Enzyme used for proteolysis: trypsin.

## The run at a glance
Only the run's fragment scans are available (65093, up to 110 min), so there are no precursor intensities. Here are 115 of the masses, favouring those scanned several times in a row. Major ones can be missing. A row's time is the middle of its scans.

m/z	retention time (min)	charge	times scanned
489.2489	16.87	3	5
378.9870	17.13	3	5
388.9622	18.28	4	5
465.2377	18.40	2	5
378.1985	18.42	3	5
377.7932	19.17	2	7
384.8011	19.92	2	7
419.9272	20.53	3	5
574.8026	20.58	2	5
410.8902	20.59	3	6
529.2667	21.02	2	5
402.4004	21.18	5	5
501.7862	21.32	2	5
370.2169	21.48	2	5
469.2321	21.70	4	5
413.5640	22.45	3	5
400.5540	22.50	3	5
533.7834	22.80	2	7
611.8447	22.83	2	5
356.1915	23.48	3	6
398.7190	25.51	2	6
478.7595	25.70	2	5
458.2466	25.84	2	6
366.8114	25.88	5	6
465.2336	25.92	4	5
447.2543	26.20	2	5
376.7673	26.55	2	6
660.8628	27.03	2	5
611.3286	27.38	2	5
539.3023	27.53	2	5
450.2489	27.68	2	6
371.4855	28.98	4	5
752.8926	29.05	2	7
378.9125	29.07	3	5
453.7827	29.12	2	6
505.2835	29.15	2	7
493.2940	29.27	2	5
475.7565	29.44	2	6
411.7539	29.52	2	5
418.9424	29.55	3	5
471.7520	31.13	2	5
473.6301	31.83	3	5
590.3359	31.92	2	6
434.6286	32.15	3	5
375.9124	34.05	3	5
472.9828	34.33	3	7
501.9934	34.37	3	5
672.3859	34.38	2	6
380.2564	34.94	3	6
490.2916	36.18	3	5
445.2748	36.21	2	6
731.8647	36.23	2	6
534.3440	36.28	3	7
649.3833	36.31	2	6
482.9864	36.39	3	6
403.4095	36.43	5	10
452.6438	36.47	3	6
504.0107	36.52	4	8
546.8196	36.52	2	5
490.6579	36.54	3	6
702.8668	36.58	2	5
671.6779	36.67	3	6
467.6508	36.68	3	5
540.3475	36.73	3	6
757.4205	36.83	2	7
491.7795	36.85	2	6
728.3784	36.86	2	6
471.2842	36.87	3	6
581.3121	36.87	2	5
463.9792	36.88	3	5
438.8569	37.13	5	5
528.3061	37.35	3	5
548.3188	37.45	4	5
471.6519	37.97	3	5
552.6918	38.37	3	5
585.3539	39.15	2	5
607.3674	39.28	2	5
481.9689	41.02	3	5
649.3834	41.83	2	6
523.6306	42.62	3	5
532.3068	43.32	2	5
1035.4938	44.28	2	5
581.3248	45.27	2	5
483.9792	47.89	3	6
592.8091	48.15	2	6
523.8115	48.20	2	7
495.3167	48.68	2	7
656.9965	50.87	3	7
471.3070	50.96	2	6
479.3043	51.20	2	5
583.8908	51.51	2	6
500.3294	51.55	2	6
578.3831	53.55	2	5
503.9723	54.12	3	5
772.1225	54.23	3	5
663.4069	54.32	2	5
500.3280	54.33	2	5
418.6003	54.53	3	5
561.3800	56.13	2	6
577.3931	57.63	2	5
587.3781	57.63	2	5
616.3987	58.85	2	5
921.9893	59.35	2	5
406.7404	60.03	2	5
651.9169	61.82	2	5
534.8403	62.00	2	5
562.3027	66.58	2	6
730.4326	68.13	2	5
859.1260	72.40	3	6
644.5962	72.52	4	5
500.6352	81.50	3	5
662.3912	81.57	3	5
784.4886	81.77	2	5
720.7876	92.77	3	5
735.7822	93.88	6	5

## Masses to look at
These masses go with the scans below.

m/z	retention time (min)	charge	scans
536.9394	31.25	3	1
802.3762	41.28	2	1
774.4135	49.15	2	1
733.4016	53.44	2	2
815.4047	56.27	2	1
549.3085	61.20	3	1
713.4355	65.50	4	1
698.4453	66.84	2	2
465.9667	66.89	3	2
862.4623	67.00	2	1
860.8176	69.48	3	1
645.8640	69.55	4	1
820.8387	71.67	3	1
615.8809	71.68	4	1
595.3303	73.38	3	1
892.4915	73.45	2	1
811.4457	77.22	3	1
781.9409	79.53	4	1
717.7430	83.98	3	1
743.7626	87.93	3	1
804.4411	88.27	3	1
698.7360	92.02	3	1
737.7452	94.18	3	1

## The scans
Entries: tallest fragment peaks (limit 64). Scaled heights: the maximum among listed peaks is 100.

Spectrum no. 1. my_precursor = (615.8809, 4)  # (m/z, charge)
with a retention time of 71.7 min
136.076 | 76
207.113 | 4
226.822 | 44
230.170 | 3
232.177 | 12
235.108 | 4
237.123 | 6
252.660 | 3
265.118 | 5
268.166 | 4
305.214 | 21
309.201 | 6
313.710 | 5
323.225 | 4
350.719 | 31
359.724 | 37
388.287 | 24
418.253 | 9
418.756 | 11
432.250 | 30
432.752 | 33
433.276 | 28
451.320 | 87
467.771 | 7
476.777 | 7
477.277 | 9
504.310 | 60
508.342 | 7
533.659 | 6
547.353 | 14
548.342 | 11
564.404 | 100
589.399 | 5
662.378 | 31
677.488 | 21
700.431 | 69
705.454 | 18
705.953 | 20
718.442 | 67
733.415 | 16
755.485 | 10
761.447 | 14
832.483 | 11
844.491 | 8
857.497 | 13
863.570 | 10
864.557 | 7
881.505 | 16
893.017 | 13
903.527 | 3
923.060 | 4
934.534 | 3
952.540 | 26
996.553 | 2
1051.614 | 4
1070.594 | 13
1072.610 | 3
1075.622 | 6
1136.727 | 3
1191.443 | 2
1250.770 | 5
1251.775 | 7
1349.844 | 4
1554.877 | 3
Matches:
1. (+304.21)-QALTYAVNK(+304.21)DAIIK(+304.21)	very strong
Marked peaks: 136.076: Imm-Y, 207.113: int YA-CO, 235.108: int YA, 237.123: int TY-CO, 265.118: int TY, 305.214: tag ion, 433.276: b1, 451.320: y1, 504.310: b2, 547.353: int NK(+304.21), 564.404: y2, 589.399: a3, 662.378: int NK(+304.21)D, 677.488: y3, 700.431: b4-H2O, 705.454: y7²⁺, 705.953: y7²⁺+i, 718.442: b4, 733.415: int NK(+304.21)DA, 761.447: int VNK(+304.21)D, 881.505: b5, 934.534: b6-H2O, 952.540: b6, 1051.614: b7

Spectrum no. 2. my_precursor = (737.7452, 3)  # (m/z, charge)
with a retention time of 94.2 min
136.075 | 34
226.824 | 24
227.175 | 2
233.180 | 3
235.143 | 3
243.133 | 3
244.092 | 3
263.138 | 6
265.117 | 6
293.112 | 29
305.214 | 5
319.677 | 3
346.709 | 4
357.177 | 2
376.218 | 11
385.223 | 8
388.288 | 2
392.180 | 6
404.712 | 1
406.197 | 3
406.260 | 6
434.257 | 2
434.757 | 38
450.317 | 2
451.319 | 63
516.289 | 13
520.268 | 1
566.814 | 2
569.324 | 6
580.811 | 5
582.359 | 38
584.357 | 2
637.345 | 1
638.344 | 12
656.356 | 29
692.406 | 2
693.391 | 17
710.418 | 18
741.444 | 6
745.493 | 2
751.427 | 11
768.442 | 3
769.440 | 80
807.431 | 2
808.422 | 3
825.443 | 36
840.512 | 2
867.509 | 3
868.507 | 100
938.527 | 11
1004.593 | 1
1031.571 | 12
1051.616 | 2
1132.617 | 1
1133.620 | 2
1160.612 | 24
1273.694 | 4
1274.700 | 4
Matches:
1. (+304.21)-TYSIVYELIDQMK(+304.21)	very strong
Marked peaks: 136.075: Imm-Y, 227.175: int LI, 235.143: int VY-CO, 243.133: int EL, 244.092: int DQ, 263.138: int VY, 265.117: int YE-CO, 293.112: int YE, 305.214: tag ion, 357.177: int IDQ, 392.180: int VYE, 404.712: y4-NH3²⁺, 406.197: int YEL, 406.260: b1, 451.319: y1, 569.324: b2, 582.359: y2, 638.344: b3-H2O, 656.356: b3, 692.406: y3-H2O, 693.391: y3-NH3, 710.418: y3, 741.444: a4, 751.427: b4-H2O, 769.440: b4, 807.431: y4-H2O, 808.422: y4-NH3, 825.443: y4, 840.512: a5, 868.507: b5, 938.527: y5, 1031.571: b6, 1051.616: y6, 1132.617: a7, 1160.612: b7, 1273.694: b8, 1274.700: b8+i

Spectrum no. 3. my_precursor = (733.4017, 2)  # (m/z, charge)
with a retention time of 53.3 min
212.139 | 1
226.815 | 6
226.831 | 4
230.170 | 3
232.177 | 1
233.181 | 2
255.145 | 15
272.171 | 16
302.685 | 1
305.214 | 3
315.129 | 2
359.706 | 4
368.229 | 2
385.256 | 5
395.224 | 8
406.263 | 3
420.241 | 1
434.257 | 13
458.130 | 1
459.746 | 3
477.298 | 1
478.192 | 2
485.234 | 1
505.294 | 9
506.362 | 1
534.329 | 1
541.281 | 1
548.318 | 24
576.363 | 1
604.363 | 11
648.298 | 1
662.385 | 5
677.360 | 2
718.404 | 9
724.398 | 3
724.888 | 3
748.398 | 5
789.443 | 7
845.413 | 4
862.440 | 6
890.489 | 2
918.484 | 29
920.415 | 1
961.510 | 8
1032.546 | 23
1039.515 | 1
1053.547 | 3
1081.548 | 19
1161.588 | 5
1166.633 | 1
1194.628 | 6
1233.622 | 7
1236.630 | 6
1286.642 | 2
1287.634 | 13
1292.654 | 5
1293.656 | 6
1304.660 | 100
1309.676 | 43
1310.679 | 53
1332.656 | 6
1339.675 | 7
Matches:
1. (+304.21)-EAVNAEYIPR	very strong
Marked peaks: 255.145: y2-NH3, 272.171: y2, 305.214: tag ion, 315.129: int NAE, 368.229: y3-NH3, 385.256: y3, 406.263: a1, 434.257: b1, 477.298: a2, 478.192: int NAEY, 505.294: b2, 548.318: y4, 576.363: a3, 604.363: b3, 677.360: y5, 718.404: b4, 724.398: prec-H2O²⁺, 724.888: prec-NH3²⁺, 748.398: y6, 789.443: b5, 845.413: y7-NH3, 862.440: y7, 890.489: a6, 918.484: b6, 961.510: y8, 1032.546: y9, 1053.547: a7, 1081.548: b7, 1166.633: a8, 1194.628: b8

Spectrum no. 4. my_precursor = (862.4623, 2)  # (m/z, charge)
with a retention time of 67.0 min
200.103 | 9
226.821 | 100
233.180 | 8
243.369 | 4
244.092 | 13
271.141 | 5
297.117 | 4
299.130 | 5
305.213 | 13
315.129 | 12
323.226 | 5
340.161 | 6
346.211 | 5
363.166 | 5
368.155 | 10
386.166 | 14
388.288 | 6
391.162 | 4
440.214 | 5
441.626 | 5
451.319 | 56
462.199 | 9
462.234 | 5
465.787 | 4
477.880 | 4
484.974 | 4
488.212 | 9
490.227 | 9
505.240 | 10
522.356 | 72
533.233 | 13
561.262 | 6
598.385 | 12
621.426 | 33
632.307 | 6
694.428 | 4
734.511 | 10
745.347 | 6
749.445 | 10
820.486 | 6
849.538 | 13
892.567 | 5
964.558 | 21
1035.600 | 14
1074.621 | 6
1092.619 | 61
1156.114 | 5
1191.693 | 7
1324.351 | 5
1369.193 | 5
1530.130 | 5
Matches:
1. AAGADFVGADDLVAK(+304.21)	very strong
Marked peaks: 200.103: b3, 244.092: int GAD, 271.141: b4, 305.213: tag ion, 315.129: int AGAD, 368.155: b5-H2O, 386.166: b5, 391.162: int GADF, 451.319: y1, 505.240: a6, 522.356: y2, 533.233: b6, 621.426: y3, 632.307: b7, 734.511: y4, 849.538: y5, 964.558: y6, 1035.600: y7, 1074.621: y8-H2O, 1092.619: y8, 1191.693: y9

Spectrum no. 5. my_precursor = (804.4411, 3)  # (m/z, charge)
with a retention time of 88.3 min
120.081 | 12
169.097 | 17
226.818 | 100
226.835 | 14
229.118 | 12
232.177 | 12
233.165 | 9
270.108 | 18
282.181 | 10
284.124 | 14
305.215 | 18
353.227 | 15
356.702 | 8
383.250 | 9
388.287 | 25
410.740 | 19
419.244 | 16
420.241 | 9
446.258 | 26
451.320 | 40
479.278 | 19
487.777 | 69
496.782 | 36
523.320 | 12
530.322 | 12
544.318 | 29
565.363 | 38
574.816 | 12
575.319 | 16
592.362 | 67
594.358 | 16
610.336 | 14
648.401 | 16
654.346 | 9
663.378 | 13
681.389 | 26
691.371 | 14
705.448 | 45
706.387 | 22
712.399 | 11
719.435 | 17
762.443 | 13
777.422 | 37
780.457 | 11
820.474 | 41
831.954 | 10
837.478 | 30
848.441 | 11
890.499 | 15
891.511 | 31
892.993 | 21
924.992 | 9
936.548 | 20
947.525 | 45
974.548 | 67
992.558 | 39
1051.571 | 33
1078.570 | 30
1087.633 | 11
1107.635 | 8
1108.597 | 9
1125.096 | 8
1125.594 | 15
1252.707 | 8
Matches:
1. (+304.21)-AFASVGVDPALMGIAPVYATR picked at isotope +1	very strong
Marked peaks: 120.081: Imm-F, 282.181: int PAL, 284.124: int DPA, 305.215: tag ion, 523.320: b2, 594.358: b3, 663.378: b4-H2O, 681.389: b4, 706.387: y6, 762.443: b5-H2O, 777.422: y7, 780.457: b5, 837.478: b6, 936.548: b7, 947.525: y9, 1051.571: b8, 1078.570: y10

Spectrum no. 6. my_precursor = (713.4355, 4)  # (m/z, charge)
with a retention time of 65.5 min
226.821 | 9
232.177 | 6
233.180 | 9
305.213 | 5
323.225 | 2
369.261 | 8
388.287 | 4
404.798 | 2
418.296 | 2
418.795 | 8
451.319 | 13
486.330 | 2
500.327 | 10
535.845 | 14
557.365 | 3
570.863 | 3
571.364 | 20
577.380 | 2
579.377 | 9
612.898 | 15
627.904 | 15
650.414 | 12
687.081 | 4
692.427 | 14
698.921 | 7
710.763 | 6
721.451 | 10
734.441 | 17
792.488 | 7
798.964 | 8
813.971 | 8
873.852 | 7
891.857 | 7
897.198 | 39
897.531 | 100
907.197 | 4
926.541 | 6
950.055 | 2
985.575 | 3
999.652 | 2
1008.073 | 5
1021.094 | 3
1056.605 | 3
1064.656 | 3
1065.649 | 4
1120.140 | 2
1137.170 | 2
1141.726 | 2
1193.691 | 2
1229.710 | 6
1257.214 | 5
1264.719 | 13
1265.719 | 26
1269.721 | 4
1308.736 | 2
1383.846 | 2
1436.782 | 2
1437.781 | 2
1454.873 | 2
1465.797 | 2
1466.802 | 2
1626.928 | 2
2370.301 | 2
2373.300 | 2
Matches:
1. (+304.21)-K(+304.21)VYAAIEAGDK(+304.21)AAAQK(+304.21)	very strong
Marked peaks: 305.213: tag ion, 369.261: b1²⁺, 418.795: b2²⁺, 451.319: y1, 500.327: b3²⁺, 535.845: b4²⁺, 571.364: b5²⁺, 579.377: y2, 612.898: y6²⁺, 627.904: b6²⁺, 650.414: y3, 687.081: b11³⁺, 692.427: b7²⁺, 698.921: y8²⁺, 710.763: b12³⁺, 721.451: y4, 734.441: y9²⁺, 792.488: y5, 798.964: y10²⁺, 813.971: b10²⁺, 926.541: y13²⁺, 999.652: b3, 1008.073: y14²⁺, 1141.726: b5, 1383.846: b7, 1454.873: b8, 1626.928: b10

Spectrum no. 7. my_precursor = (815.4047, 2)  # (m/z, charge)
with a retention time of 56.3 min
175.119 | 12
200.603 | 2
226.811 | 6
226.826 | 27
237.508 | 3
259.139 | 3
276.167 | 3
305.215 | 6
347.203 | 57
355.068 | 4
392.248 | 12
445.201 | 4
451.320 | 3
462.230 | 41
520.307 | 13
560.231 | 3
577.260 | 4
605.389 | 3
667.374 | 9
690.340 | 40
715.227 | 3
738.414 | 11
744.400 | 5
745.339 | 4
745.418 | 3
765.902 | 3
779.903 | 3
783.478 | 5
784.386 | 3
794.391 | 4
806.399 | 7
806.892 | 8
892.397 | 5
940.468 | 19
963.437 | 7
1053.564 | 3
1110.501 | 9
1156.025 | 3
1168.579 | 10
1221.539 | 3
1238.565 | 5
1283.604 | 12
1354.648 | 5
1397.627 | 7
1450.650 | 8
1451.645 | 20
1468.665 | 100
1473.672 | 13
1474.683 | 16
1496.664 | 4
Matches:
1. (+304.21)-SQFASDLDDATR	very strong
Marked peaks: 175.119: y1, 259.139: y2-NH3, 276.167: y2, 305.215: tag ion, 347.203: y3, 392.248: b1, 445.201: y4-NH3, 462.230: y4, 520.307: b2, 560.231: y5-NH3, 577.260: y5, 667.374: b3, 690.340: y6, 738.414: b4, 806.399: prec-H2O²⁺, 806.892: prec-NH3²⁺, 892.397: y8, 940.468: b6, 963.437: y9, 1053.564: b7, 1110.501: y10, 1168.579: b8, 1221.539: y11-NH3, 1238.565: y11, 1283.604: b9, 1354.648: b10

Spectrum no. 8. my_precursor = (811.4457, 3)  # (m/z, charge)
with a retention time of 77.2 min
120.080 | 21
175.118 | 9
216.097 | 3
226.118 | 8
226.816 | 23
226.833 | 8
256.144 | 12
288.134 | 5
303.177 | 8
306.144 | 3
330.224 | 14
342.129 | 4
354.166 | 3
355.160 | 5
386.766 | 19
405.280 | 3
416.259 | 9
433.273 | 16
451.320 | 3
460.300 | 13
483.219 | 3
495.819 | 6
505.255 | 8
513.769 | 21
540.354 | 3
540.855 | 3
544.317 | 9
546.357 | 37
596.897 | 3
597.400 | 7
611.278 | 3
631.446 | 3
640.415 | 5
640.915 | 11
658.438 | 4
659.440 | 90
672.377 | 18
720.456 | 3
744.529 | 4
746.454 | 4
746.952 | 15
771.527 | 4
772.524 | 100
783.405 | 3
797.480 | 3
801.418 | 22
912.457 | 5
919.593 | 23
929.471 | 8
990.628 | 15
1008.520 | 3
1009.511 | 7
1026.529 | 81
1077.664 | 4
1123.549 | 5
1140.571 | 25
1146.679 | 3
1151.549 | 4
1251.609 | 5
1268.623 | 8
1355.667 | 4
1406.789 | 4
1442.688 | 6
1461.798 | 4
Matches:
1. (+304.21)-QLLIFASSQNPQEQQLQR	very strong
Marked peaks: 120.080: Imm-F, 175.118: y1, 216.097: int SQ, 226.118: int PQ, 288.134: int FAS-H2O, 303.177: y2, 306.144: int FAS, 355.160: int PQE, 405.280: a1, 416.259: y3, 433.273: b1, 483.219: int PQEQ, 505.255: y8-NH3²⁺, 513.769: y8²⁺, 544.317: y4, 546.357: b2, 611.278: int PQEQQ, 631.446: a3, 659.440: b3, 672.377: y5, 744.529: a4, 772.524: b4, 783.405: y6-H2O, 801.418: y6, 912.457: y7-NH3, 919.593: b5, 929.471: y7, 990.628: b6, 1008.520: y8-H2O, 1009.511: y8-NH3, 1026.529: y8, 1077.664: b7, 1123.549: y9-NH3, 1140.571: y9, 1146.679: b8-H2O, 1251.609: y10-NH3, 1268.623: y10, 1355.667: y11, 1406.789: b10, 1442.688: y12

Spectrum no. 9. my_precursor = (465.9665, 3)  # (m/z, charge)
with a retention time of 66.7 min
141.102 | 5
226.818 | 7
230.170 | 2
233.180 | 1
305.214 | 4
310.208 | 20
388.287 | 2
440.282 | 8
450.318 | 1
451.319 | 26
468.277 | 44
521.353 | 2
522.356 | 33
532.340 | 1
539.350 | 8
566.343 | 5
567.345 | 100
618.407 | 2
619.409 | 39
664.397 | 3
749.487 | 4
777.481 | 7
Matches:
1. (+304.21)-YVPLPAK(+304.21)	very strong
Marked peaks: 305.214: tag ion, 310.208: y3²⁺, 440.282: a1, 451.319: y1, 468.277: b1, 522.356: y2, 539.350: a2, 567.345: b2, 619.409: y3, 664.397: b3, 749.487: a4, 777.481: b4

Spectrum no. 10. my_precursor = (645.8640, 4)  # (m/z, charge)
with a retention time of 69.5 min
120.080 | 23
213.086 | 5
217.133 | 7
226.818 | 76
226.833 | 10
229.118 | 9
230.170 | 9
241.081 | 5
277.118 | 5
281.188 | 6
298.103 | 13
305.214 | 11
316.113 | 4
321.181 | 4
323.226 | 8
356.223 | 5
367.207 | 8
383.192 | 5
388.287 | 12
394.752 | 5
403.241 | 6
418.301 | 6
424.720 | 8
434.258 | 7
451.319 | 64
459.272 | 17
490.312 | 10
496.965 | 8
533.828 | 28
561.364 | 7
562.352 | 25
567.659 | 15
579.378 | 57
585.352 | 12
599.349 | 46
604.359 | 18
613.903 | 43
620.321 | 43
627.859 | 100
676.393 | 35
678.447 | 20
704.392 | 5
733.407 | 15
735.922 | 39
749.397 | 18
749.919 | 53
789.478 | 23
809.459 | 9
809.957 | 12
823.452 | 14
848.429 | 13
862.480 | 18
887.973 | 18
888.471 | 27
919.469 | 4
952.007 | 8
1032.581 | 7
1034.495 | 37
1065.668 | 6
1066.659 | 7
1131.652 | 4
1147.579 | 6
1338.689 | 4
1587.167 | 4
Matches:
1. (+304.21)-QK(+304.21)NSMGPFFEQVQK(+304.21)	very strong
Marked peaks: 120.080: Imm-F, 277.118: int FE, 305.214: tag ion, 451.319: y1, 459.272: y5-H2O²⁺, 490.312: b3²⁺, 533.828: b4²⁺, 561.364: y2-H2O, 562.352: y2-NH3, 579.378: y2, 599.349: b5²⁺, 627.859: b6²⁺, 678.447: y3, 749.397: y10-NH3²⁺, 749.919: b8²⁺, 789.478: y4-NH3, 823.452: b9²⁺, 887.973: b10²⁺, 888.471: b10²⁺+i, 952.007: b11²⁺

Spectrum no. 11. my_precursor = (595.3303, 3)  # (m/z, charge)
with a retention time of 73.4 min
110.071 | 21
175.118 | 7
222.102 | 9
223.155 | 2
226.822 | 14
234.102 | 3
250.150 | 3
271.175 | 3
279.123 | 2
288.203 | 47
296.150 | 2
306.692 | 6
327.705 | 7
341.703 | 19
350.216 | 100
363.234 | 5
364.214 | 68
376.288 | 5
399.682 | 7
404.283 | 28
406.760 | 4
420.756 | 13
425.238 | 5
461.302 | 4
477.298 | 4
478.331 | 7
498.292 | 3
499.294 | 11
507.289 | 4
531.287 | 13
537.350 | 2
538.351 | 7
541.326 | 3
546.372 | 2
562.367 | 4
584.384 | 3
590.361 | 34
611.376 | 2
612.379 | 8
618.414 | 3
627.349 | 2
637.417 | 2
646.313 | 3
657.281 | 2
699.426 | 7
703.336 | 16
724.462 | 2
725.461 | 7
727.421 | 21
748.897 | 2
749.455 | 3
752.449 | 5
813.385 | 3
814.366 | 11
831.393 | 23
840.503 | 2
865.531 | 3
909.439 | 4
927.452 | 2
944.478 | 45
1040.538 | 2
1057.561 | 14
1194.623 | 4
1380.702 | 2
Matches:
1. (+304.21)-VWHILQGDQDLR	very strong
Marked peaks: 110.071: Imm-H, 175.118: y1, 271.175: y2-NH3, 288.203: y2, 364.214: b3²⁺, 376.288: a1, 404.283: b1, 420.756: b4²⁺, 477.298: b5²⁺, 531.287: y4, 541.326: b6²⁺, 562.367: a2, 590.361: b2, 627.349: b8²⁺, 646.313: y5, 699.426: a3, 703.336: y6, 727.421: b3, 748.897: b10²⁺, 813.385: y7-H2O, 814.366: y7-NH3, 831.393: y7, 840.503: b4, 927.452: y8-NH3, 944.478: y8, 1040.538: y9-NH3, 1057.561: y9, 1194.623: y10, 1380.702: y11
Probable second peptide in the scan: (+304.21)-GHLLPVIDVSK(+304.21), 3+, precursor 596.04. Ions: 499.294: b2, 538.351: y2, 612.379: b3, 637.417: y3, 725.461: b4, 752.449: y4, 865.531: y5

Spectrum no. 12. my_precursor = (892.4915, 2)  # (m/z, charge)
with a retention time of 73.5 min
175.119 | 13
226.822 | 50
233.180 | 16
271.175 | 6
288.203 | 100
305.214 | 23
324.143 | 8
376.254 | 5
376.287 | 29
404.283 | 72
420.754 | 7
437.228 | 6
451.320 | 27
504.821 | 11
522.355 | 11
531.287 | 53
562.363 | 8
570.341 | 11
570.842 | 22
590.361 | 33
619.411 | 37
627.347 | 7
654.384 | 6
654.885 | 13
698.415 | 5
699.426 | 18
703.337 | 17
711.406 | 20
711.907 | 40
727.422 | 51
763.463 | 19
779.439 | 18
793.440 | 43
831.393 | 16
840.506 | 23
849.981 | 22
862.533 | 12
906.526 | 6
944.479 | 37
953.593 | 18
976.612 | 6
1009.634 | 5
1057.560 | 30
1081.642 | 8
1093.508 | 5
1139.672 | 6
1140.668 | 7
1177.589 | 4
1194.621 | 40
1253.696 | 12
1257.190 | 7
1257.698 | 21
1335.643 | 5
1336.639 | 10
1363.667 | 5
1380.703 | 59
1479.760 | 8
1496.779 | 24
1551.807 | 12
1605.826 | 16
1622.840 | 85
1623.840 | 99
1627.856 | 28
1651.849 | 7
Same neutral mass as scan 11, in a different charge state and at about the same time. Recurring here: scan 11's y2, y4, y6, y7, y8, y9, y10 and y11.
Matches:
1. (+304.21)-VWHILQGDQDLR	very strong
Marked peaks: 175.119: y1, 271.175: y2-NH3, 288.203: y2, 305.214: tag ion, 324.143: int WH, 376.287: a1, 404.283: b1, 437.228: int WHI, 531.287: y4, 562.363: a2, 590.361: b2, 627.347: b8²⁺, 699.426: a3, 703.337: y6, 727.422: b3, 831.393: y7, 840.506: b4, 944.479: y8, 953.593: b5, 1057.560: y9, 1081.642: b6, 1177.589: y10-NH3, 1194.621: y10, 1253.696: b8, 1363.667: y11-NH3, 1380.703: y11, 1479.760: b10-NH3, 1496.779: b10
Probable second peptide in the scan: (+304.21)-AK(+304.21)AEMPANYLIVGSPAK(+304.21), 3+, precursor 891.52. Ions: 451.320: y1, 522.355: y2, 619.411: y3, 763.463: y5, 862.533: y6, 1139.672: b5

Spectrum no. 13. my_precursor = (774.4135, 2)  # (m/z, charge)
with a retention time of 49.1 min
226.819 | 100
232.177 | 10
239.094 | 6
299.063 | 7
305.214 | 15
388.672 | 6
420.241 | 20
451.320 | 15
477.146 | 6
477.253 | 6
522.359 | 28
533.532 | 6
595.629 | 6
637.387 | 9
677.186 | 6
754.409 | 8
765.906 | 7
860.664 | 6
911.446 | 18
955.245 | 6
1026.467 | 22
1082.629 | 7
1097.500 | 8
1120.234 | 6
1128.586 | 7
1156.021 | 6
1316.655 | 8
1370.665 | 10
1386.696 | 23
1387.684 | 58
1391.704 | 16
Matches:
1. (+304.21)-N(+0.98)TNFEDAK(+304.21)	very strong
Marked peaks: 305.214: tag ion, 420.241: b1, 451.320: y1, 522.359: y2, 637.387: y3, 765.906: prec-NH3²⁺, 911.446: b5, 1026.467: b6, 1097.500: b7, 1128.586: y7

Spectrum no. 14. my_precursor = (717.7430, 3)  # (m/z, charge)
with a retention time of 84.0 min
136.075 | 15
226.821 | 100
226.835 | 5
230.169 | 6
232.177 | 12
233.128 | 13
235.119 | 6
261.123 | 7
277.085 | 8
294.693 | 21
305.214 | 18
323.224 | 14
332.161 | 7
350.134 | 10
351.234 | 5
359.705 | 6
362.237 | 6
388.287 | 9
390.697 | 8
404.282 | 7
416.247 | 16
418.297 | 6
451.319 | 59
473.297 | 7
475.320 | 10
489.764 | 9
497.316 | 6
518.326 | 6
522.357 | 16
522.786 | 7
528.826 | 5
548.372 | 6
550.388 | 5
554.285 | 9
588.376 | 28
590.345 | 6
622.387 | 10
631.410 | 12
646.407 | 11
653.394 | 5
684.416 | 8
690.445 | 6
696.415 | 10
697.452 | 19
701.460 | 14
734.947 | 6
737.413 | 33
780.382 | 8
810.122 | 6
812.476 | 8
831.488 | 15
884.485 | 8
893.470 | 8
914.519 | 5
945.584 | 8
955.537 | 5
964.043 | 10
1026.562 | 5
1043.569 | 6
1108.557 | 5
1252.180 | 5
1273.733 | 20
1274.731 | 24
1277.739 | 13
Matches:
1. (+304.21)-VGEQLM(+15.99)EVLMLHK(+304.21)	very strong
Marked peaks: 294.693: y2²⁺, 305.214: tag ion, 351.234: y3²⁺, 404.282: b1, 451.319: y1, 473.297: y5²⁺, 588.376: y2, 590.345: b3, 701.460: y3, 831.488: b5, 914.519: b6-CH4SO, 945.584: y5, 1043.569: b7-CH4SO

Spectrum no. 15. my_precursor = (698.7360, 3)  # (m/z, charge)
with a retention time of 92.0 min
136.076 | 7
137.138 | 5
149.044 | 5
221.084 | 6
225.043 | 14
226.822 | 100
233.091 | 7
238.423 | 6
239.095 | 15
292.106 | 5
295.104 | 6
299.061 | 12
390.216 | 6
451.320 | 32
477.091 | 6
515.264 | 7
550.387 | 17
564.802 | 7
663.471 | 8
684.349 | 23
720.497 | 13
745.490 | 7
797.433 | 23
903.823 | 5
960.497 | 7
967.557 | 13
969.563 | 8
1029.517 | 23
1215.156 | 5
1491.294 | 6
Matches:
1. (+304.21)-DYTIYSVVEGLVK(+304.21)	very strong
Marked peaks: 136.076: Imm-Y, 451.320: y1, 550.387: y2, 663.471: y3, 684.349: b3, 720.497: y4, 797.433: b4, 960.497: b5, 1029.517: b6-H2O

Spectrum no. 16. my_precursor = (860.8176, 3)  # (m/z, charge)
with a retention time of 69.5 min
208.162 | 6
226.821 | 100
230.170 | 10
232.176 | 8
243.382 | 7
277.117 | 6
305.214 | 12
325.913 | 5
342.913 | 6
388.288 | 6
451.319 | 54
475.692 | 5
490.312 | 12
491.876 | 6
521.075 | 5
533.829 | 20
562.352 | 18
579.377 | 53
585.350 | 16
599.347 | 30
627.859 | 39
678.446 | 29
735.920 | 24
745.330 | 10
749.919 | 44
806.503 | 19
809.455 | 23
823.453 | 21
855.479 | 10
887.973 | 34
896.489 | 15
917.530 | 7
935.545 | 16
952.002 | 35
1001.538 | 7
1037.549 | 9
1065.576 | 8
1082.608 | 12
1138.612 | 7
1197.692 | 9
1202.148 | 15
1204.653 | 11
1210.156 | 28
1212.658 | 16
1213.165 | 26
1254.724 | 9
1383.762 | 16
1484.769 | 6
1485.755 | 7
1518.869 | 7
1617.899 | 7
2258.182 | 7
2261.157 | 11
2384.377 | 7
Same neutral mass as scan 10, at another charge and at about the same time. Recurring here: scan 10's b6²⁺, b8²⁺, b9²⁺, b10²⁺, b11²⁺, y1, y2 and y3.
Matches:
1. (+304.21)-QK(+304.21)NSMGPFFEQVQK(+304.21)	very strong
Marked peaks: 277.117: int FE, 305.214: tag ion, 451.319: y1, 490.312: b3²⁺, 533.829: b4²⁺, 562.352: y2-NH3, 579.377: y2, 599.347: b5²⁺, 627.859: b6²⁺, 678.446: y3, 749.919: b8²⁺, 806.503: y4, 823.453: b9²⁺, 887.973: b10²⁺, 917.530: y5-H2O, 935.545: y5, 952.002: b11²⁺, 1001.538: b12²⁺, 1065.576: b13²⁺, 1082.608: y6, 1197.692: b5, 1212.658: y7-NH3, 1383.762: y9

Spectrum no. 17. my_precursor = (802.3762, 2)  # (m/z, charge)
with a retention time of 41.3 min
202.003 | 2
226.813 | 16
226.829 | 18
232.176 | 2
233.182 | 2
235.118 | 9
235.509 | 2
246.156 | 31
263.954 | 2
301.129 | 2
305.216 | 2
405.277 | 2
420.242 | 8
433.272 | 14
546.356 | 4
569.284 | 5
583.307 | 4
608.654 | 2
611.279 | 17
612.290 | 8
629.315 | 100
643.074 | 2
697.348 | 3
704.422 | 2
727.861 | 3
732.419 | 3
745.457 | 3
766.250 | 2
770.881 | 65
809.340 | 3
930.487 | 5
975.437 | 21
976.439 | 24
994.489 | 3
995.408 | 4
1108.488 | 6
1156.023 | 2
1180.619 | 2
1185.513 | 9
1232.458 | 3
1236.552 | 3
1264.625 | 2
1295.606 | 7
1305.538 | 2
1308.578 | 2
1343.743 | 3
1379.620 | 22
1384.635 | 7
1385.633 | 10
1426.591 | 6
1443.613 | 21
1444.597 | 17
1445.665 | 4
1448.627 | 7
Matches:
1. (+304.21)-DYNYDPHYGR	strong
Marked peaks: 305.216: tag ion, 420.242: b1, 583.307: b2, 612.290: y5-NH3, 629.315: y5, 697.348: b3, 975.437: b5, 976.439: b5+i

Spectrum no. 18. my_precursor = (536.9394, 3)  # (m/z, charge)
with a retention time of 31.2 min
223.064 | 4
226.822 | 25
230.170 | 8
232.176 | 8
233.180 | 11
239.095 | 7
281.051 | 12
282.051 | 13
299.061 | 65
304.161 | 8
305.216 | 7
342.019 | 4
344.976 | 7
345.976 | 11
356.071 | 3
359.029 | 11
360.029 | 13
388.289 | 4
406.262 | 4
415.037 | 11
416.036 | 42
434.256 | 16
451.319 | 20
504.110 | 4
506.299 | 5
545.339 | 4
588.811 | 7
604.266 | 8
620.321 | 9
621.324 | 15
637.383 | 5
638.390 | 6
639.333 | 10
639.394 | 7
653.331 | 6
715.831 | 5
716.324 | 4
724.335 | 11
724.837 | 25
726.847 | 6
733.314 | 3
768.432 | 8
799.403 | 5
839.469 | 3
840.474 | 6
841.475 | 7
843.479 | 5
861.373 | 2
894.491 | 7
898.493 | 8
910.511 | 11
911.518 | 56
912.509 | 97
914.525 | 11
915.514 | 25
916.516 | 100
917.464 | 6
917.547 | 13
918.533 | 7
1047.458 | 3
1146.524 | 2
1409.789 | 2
Matches:
1. (+304.21)-TRWQEGNEER	strong
Marked peaks: 304.161: y2, 305.216: tag ion, 406.262: b1, 545.339: b2-NH3, 588.811: b7²⁺, 604.266: y5, 653.331: b8²⁺, 733.314: y6, 861.373: y7, 1047.458: y8

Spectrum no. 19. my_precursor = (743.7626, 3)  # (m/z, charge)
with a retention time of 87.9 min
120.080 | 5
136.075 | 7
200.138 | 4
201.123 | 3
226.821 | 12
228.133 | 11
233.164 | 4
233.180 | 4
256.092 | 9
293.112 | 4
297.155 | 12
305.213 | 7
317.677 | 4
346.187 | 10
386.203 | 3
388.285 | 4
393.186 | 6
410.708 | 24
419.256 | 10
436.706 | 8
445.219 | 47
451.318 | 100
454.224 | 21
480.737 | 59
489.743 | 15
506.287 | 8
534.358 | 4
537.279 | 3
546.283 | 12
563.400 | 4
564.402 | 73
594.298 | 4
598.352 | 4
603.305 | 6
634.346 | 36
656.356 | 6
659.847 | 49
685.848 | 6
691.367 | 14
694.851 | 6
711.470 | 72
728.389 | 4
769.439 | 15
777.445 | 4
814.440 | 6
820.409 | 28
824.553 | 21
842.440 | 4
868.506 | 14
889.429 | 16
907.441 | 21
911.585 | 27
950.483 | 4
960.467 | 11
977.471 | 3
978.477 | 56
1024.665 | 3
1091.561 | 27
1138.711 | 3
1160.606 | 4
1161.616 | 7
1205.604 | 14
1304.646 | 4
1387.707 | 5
Matches:
1. (+304.21)-NSQGESALNLSLFLK(+304.21)	very strong
Marked peaks: 120.080: Imm-F, 200.138: int LN-CO, 201.123: int LS, 228.133: int LN, 305.213: tag ion, 386.203: int SALN, 419.256: b1, 451.318: y1, 506.287: b2, 564.402: y2, 634.346: b3, 691.367: b4, 711.470: y3, 820.409: b5, 824.553: y4, 889.429: b6-H2O, 907.441: b6, 911.585: y5, 950.483: a7, 960.467: b7-H2O, 978.477: b7, 1024.665: y6, 1091.561: b8, 1138.711: y7, 1205.604: b9, 1387.707: b11-H2O

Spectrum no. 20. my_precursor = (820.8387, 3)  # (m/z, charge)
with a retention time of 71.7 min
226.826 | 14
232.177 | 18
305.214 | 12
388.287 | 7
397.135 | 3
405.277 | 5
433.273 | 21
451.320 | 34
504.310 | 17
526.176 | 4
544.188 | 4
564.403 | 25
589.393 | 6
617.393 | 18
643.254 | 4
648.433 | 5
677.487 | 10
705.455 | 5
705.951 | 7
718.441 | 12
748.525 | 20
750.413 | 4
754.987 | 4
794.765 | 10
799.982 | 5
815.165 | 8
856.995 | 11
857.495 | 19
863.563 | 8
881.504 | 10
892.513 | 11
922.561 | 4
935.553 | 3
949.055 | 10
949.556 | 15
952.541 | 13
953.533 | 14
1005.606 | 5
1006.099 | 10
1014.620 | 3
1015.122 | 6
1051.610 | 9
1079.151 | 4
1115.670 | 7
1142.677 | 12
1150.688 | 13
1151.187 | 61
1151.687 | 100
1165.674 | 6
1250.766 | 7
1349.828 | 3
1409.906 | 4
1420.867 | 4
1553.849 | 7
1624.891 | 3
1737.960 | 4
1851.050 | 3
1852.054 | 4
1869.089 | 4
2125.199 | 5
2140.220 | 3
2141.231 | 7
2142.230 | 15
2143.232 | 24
The same neutral mass as scan 1, in a different charge state and at about the same time. Shared peaks include scan 1's b4, b5, b6, b7, y1, y2, y3 and y7²⁺.
Matches:
1. (+304.21)-QALTYAVNK(+304.21)DAIIK(+304.21)	very strong
Marked peaks: 305.214: tag ion, 405.277: a1, 433.273: b1, 451.320: y1, 504.310: b2, 564.403: y2, 589.393: a3, 617.393: b3, 648.433: y6²⁺, 677.487: y3, 705.455: y7²⁺, 705.951: y7²⁺+i, 718.441: b4, 748.525: y4, 754.987: y8²⁺, 815.165: prec-NH3³⁺, 856.995: b10²⁺, 857.495: b10²⁺+i, 881.504: b5, 892.513: b11²⁺, 922.561: y11²⁺, 949.055: b12²⁺, 949.556: b12²⁺+i, 952.541: b6, 1005.606: b13²⁺, 1006.099: y13-NH3²⁺, 1014.620: y13²⁺, 1015.122: y13²⁺+i, 1051.610: b7, 1409.906: y7

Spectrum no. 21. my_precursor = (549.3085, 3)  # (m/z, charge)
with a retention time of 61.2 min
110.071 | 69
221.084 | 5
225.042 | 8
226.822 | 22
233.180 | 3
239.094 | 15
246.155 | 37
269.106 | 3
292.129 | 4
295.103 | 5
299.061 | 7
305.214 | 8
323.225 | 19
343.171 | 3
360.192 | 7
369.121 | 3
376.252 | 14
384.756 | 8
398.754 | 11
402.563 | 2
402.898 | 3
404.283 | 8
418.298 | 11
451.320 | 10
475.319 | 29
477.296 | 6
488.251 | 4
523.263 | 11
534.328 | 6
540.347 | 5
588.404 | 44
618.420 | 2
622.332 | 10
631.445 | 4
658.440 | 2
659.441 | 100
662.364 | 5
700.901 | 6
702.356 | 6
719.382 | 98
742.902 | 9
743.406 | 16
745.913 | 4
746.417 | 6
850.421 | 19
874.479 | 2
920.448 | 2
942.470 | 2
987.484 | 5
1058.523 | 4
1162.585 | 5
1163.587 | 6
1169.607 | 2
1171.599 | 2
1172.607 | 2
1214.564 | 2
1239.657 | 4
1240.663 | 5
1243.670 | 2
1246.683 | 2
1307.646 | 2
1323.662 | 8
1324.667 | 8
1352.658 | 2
Matches:
1. (+304.21)-AVLAHMPVYQGR	very strong
Marked peaks: 110.071: Imm-H, 269.106: int HM, 292.129: int YQ, 305.214: tag ion, 343.171: y3-NH3, 360.192: int PVY, 376.252: b1, 398.754: b5²⁺, 475.319: b2, 488.251: int PVYQ, 523.263: y4, 588.404: b3, 622.332: y5, 631.445: a4, 659.441: b4, 702.356: y6-NH3, 719.382: y6, 850.421: y7, 987.484: y8, 1058.523: y9, 1171.599: y10, 1172.607: y10+i

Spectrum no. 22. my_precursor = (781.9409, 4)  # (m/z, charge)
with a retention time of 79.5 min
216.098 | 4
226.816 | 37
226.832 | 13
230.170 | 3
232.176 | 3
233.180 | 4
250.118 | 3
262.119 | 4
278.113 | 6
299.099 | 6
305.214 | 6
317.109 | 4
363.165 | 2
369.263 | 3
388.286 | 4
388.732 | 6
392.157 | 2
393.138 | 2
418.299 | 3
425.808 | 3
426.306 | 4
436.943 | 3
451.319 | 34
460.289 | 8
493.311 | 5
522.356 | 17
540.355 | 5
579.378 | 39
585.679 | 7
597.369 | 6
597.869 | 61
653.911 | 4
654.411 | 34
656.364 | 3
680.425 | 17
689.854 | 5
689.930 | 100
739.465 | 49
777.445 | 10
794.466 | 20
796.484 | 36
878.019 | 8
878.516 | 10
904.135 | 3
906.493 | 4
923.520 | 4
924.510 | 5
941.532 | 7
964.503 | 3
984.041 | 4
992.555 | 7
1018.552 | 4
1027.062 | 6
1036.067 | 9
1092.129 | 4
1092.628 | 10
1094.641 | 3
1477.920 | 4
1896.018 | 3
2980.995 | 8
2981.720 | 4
Matches:
1. (+304.21)-K(+304.21)ISAADIAVNYNDSLFNTGAK(+304.21)	very strong
Marked peaks: 216.098: int NT, 250.118: int NY-CO, 262.119: int FN, 278.113: int NY, 299.099: int NDS-H2O, 305.214: tag ion, 317.109: int NDS, 363.165: int FNT, 369.263: b1²⁺, 388.732: y5-H2O²⁺, 392.157: int NYN, 393.138: int YND, 425.808: b2²⁺, 451.319: y1, 522.356: y2, 540.355: b5²⁺, 579.378: y3, 597.869: b6²⁺, 654.411: b7²⁺, 680.425: y4, 689.930: b8²⁺, 739.465: b9²⁺, 777.445: prec-H2O⁴⁺, 794.466: y5, 796.484: b10²⁺, 878.019: b11²⁺, 878.516: b11²⁺+i, 923.520: y6-H2O, 924.510: y6-NH3, 941.532: y6, 984.041: b13-NH3²⁺, 992.555: b13²⁺, 1027.062: b14-H2O²⁺, 1036.067: b14²⁺, 1477.920: b9

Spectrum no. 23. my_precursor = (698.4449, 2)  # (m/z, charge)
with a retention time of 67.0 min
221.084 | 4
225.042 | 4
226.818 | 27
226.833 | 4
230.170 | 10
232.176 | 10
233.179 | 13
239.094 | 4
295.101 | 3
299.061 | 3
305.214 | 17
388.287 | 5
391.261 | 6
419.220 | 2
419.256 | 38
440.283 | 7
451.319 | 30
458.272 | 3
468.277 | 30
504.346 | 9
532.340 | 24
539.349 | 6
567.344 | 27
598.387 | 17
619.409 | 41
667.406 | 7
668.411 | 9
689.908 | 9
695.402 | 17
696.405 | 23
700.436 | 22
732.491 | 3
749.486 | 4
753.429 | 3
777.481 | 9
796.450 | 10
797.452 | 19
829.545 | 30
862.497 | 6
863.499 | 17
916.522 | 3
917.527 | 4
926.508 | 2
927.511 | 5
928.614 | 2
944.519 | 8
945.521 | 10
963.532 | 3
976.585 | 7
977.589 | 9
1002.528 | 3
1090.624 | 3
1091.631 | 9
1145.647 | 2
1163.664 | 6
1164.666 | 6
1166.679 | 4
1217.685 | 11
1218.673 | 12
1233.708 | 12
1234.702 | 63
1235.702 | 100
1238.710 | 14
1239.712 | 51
The same neutral mass as scan 9, in a different charge state and at about the same time. Shared peaks include that scan's b1, b2, b4, y1 and y3.
Matches:
1. (+304.21)-YVPLPAK(+304.21)	very strong
Marked peaks: 305.214: tag ion, 440.283: a1, 451.319: y1, 468.277: b1, 504.346: y2-H2O, 539.349: a2, 567.344: b2, 619.409: y3, 732.491: y4, 749.486: a4, 777.481: b4, 829.545: y5, 928.614: y6

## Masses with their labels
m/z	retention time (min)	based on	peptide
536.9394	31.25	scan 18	(+304.21)-TRWQEGNEER
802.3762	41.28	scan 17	(+304.21)-DYNYDPHYGR
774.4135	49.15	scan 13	(+304.21)-N(+0.98)TNFEDAK(+304.21)
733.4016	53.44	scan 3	(+304.21)-EAVNAEYIPR
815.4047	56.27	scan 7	(+304.21)-SQFASDLDDATR
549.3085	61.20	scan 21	(+304.21)-AVLAHMPVYQGR
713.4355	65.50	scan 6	(+304.21)-K(+304.21)VYAAIEAGDK(+304.21)AAAQK(+304.21)
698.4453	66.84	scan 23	(+304.21)-YVPLPAK(+304.21)
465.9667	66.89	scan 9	(+304.21)-YVPLPAK(+304.21)
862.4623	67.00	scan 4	AAGADFVGADDLVAK(+304.21)
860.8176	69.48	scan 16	(+304.21)-QK(+304.21)NSMGPFFEQVQK(+304.21)
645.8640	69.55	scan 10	(+304.21)-QK(+304.21)NSMGPFFEQVQK(+304.21)
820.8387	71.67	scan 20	(+304.21)-QALTYAVNK(+304.21)DAIIK(+304.21)
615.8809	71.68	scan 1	(+304.21)-QALTYAVNK(+304.21)DAIIK(+304.21)
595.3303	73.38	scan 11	(+304.21)-VWHILQGDQDLR
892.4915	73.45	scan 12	(+304.21)-VWHILQGDQDLR
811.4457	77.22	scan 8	(+304.21)-QLLIFASSQNPQEQQLQR
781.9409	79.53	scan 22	(+304.21)-K(+304.21)ISAADIAVNYNDSLFNTGAK(+304.21)
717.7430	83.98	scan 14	(+304.21)-VGEQLM(+15.99)EVLMLHK(+304.21)
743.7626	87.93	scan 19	(+304.21)-NSQGESALNLSLFLK(+304.21)
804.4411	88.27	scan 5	(+304.21)-AFASVGVDPALMGIAPVYATR picked at isotope +1
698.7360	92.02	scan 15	(+304.21)-DYTIYSVVEGLVK(+304.21)
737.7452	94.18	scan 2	(+304.21)-TYSIVYELIDQMK(+304.21)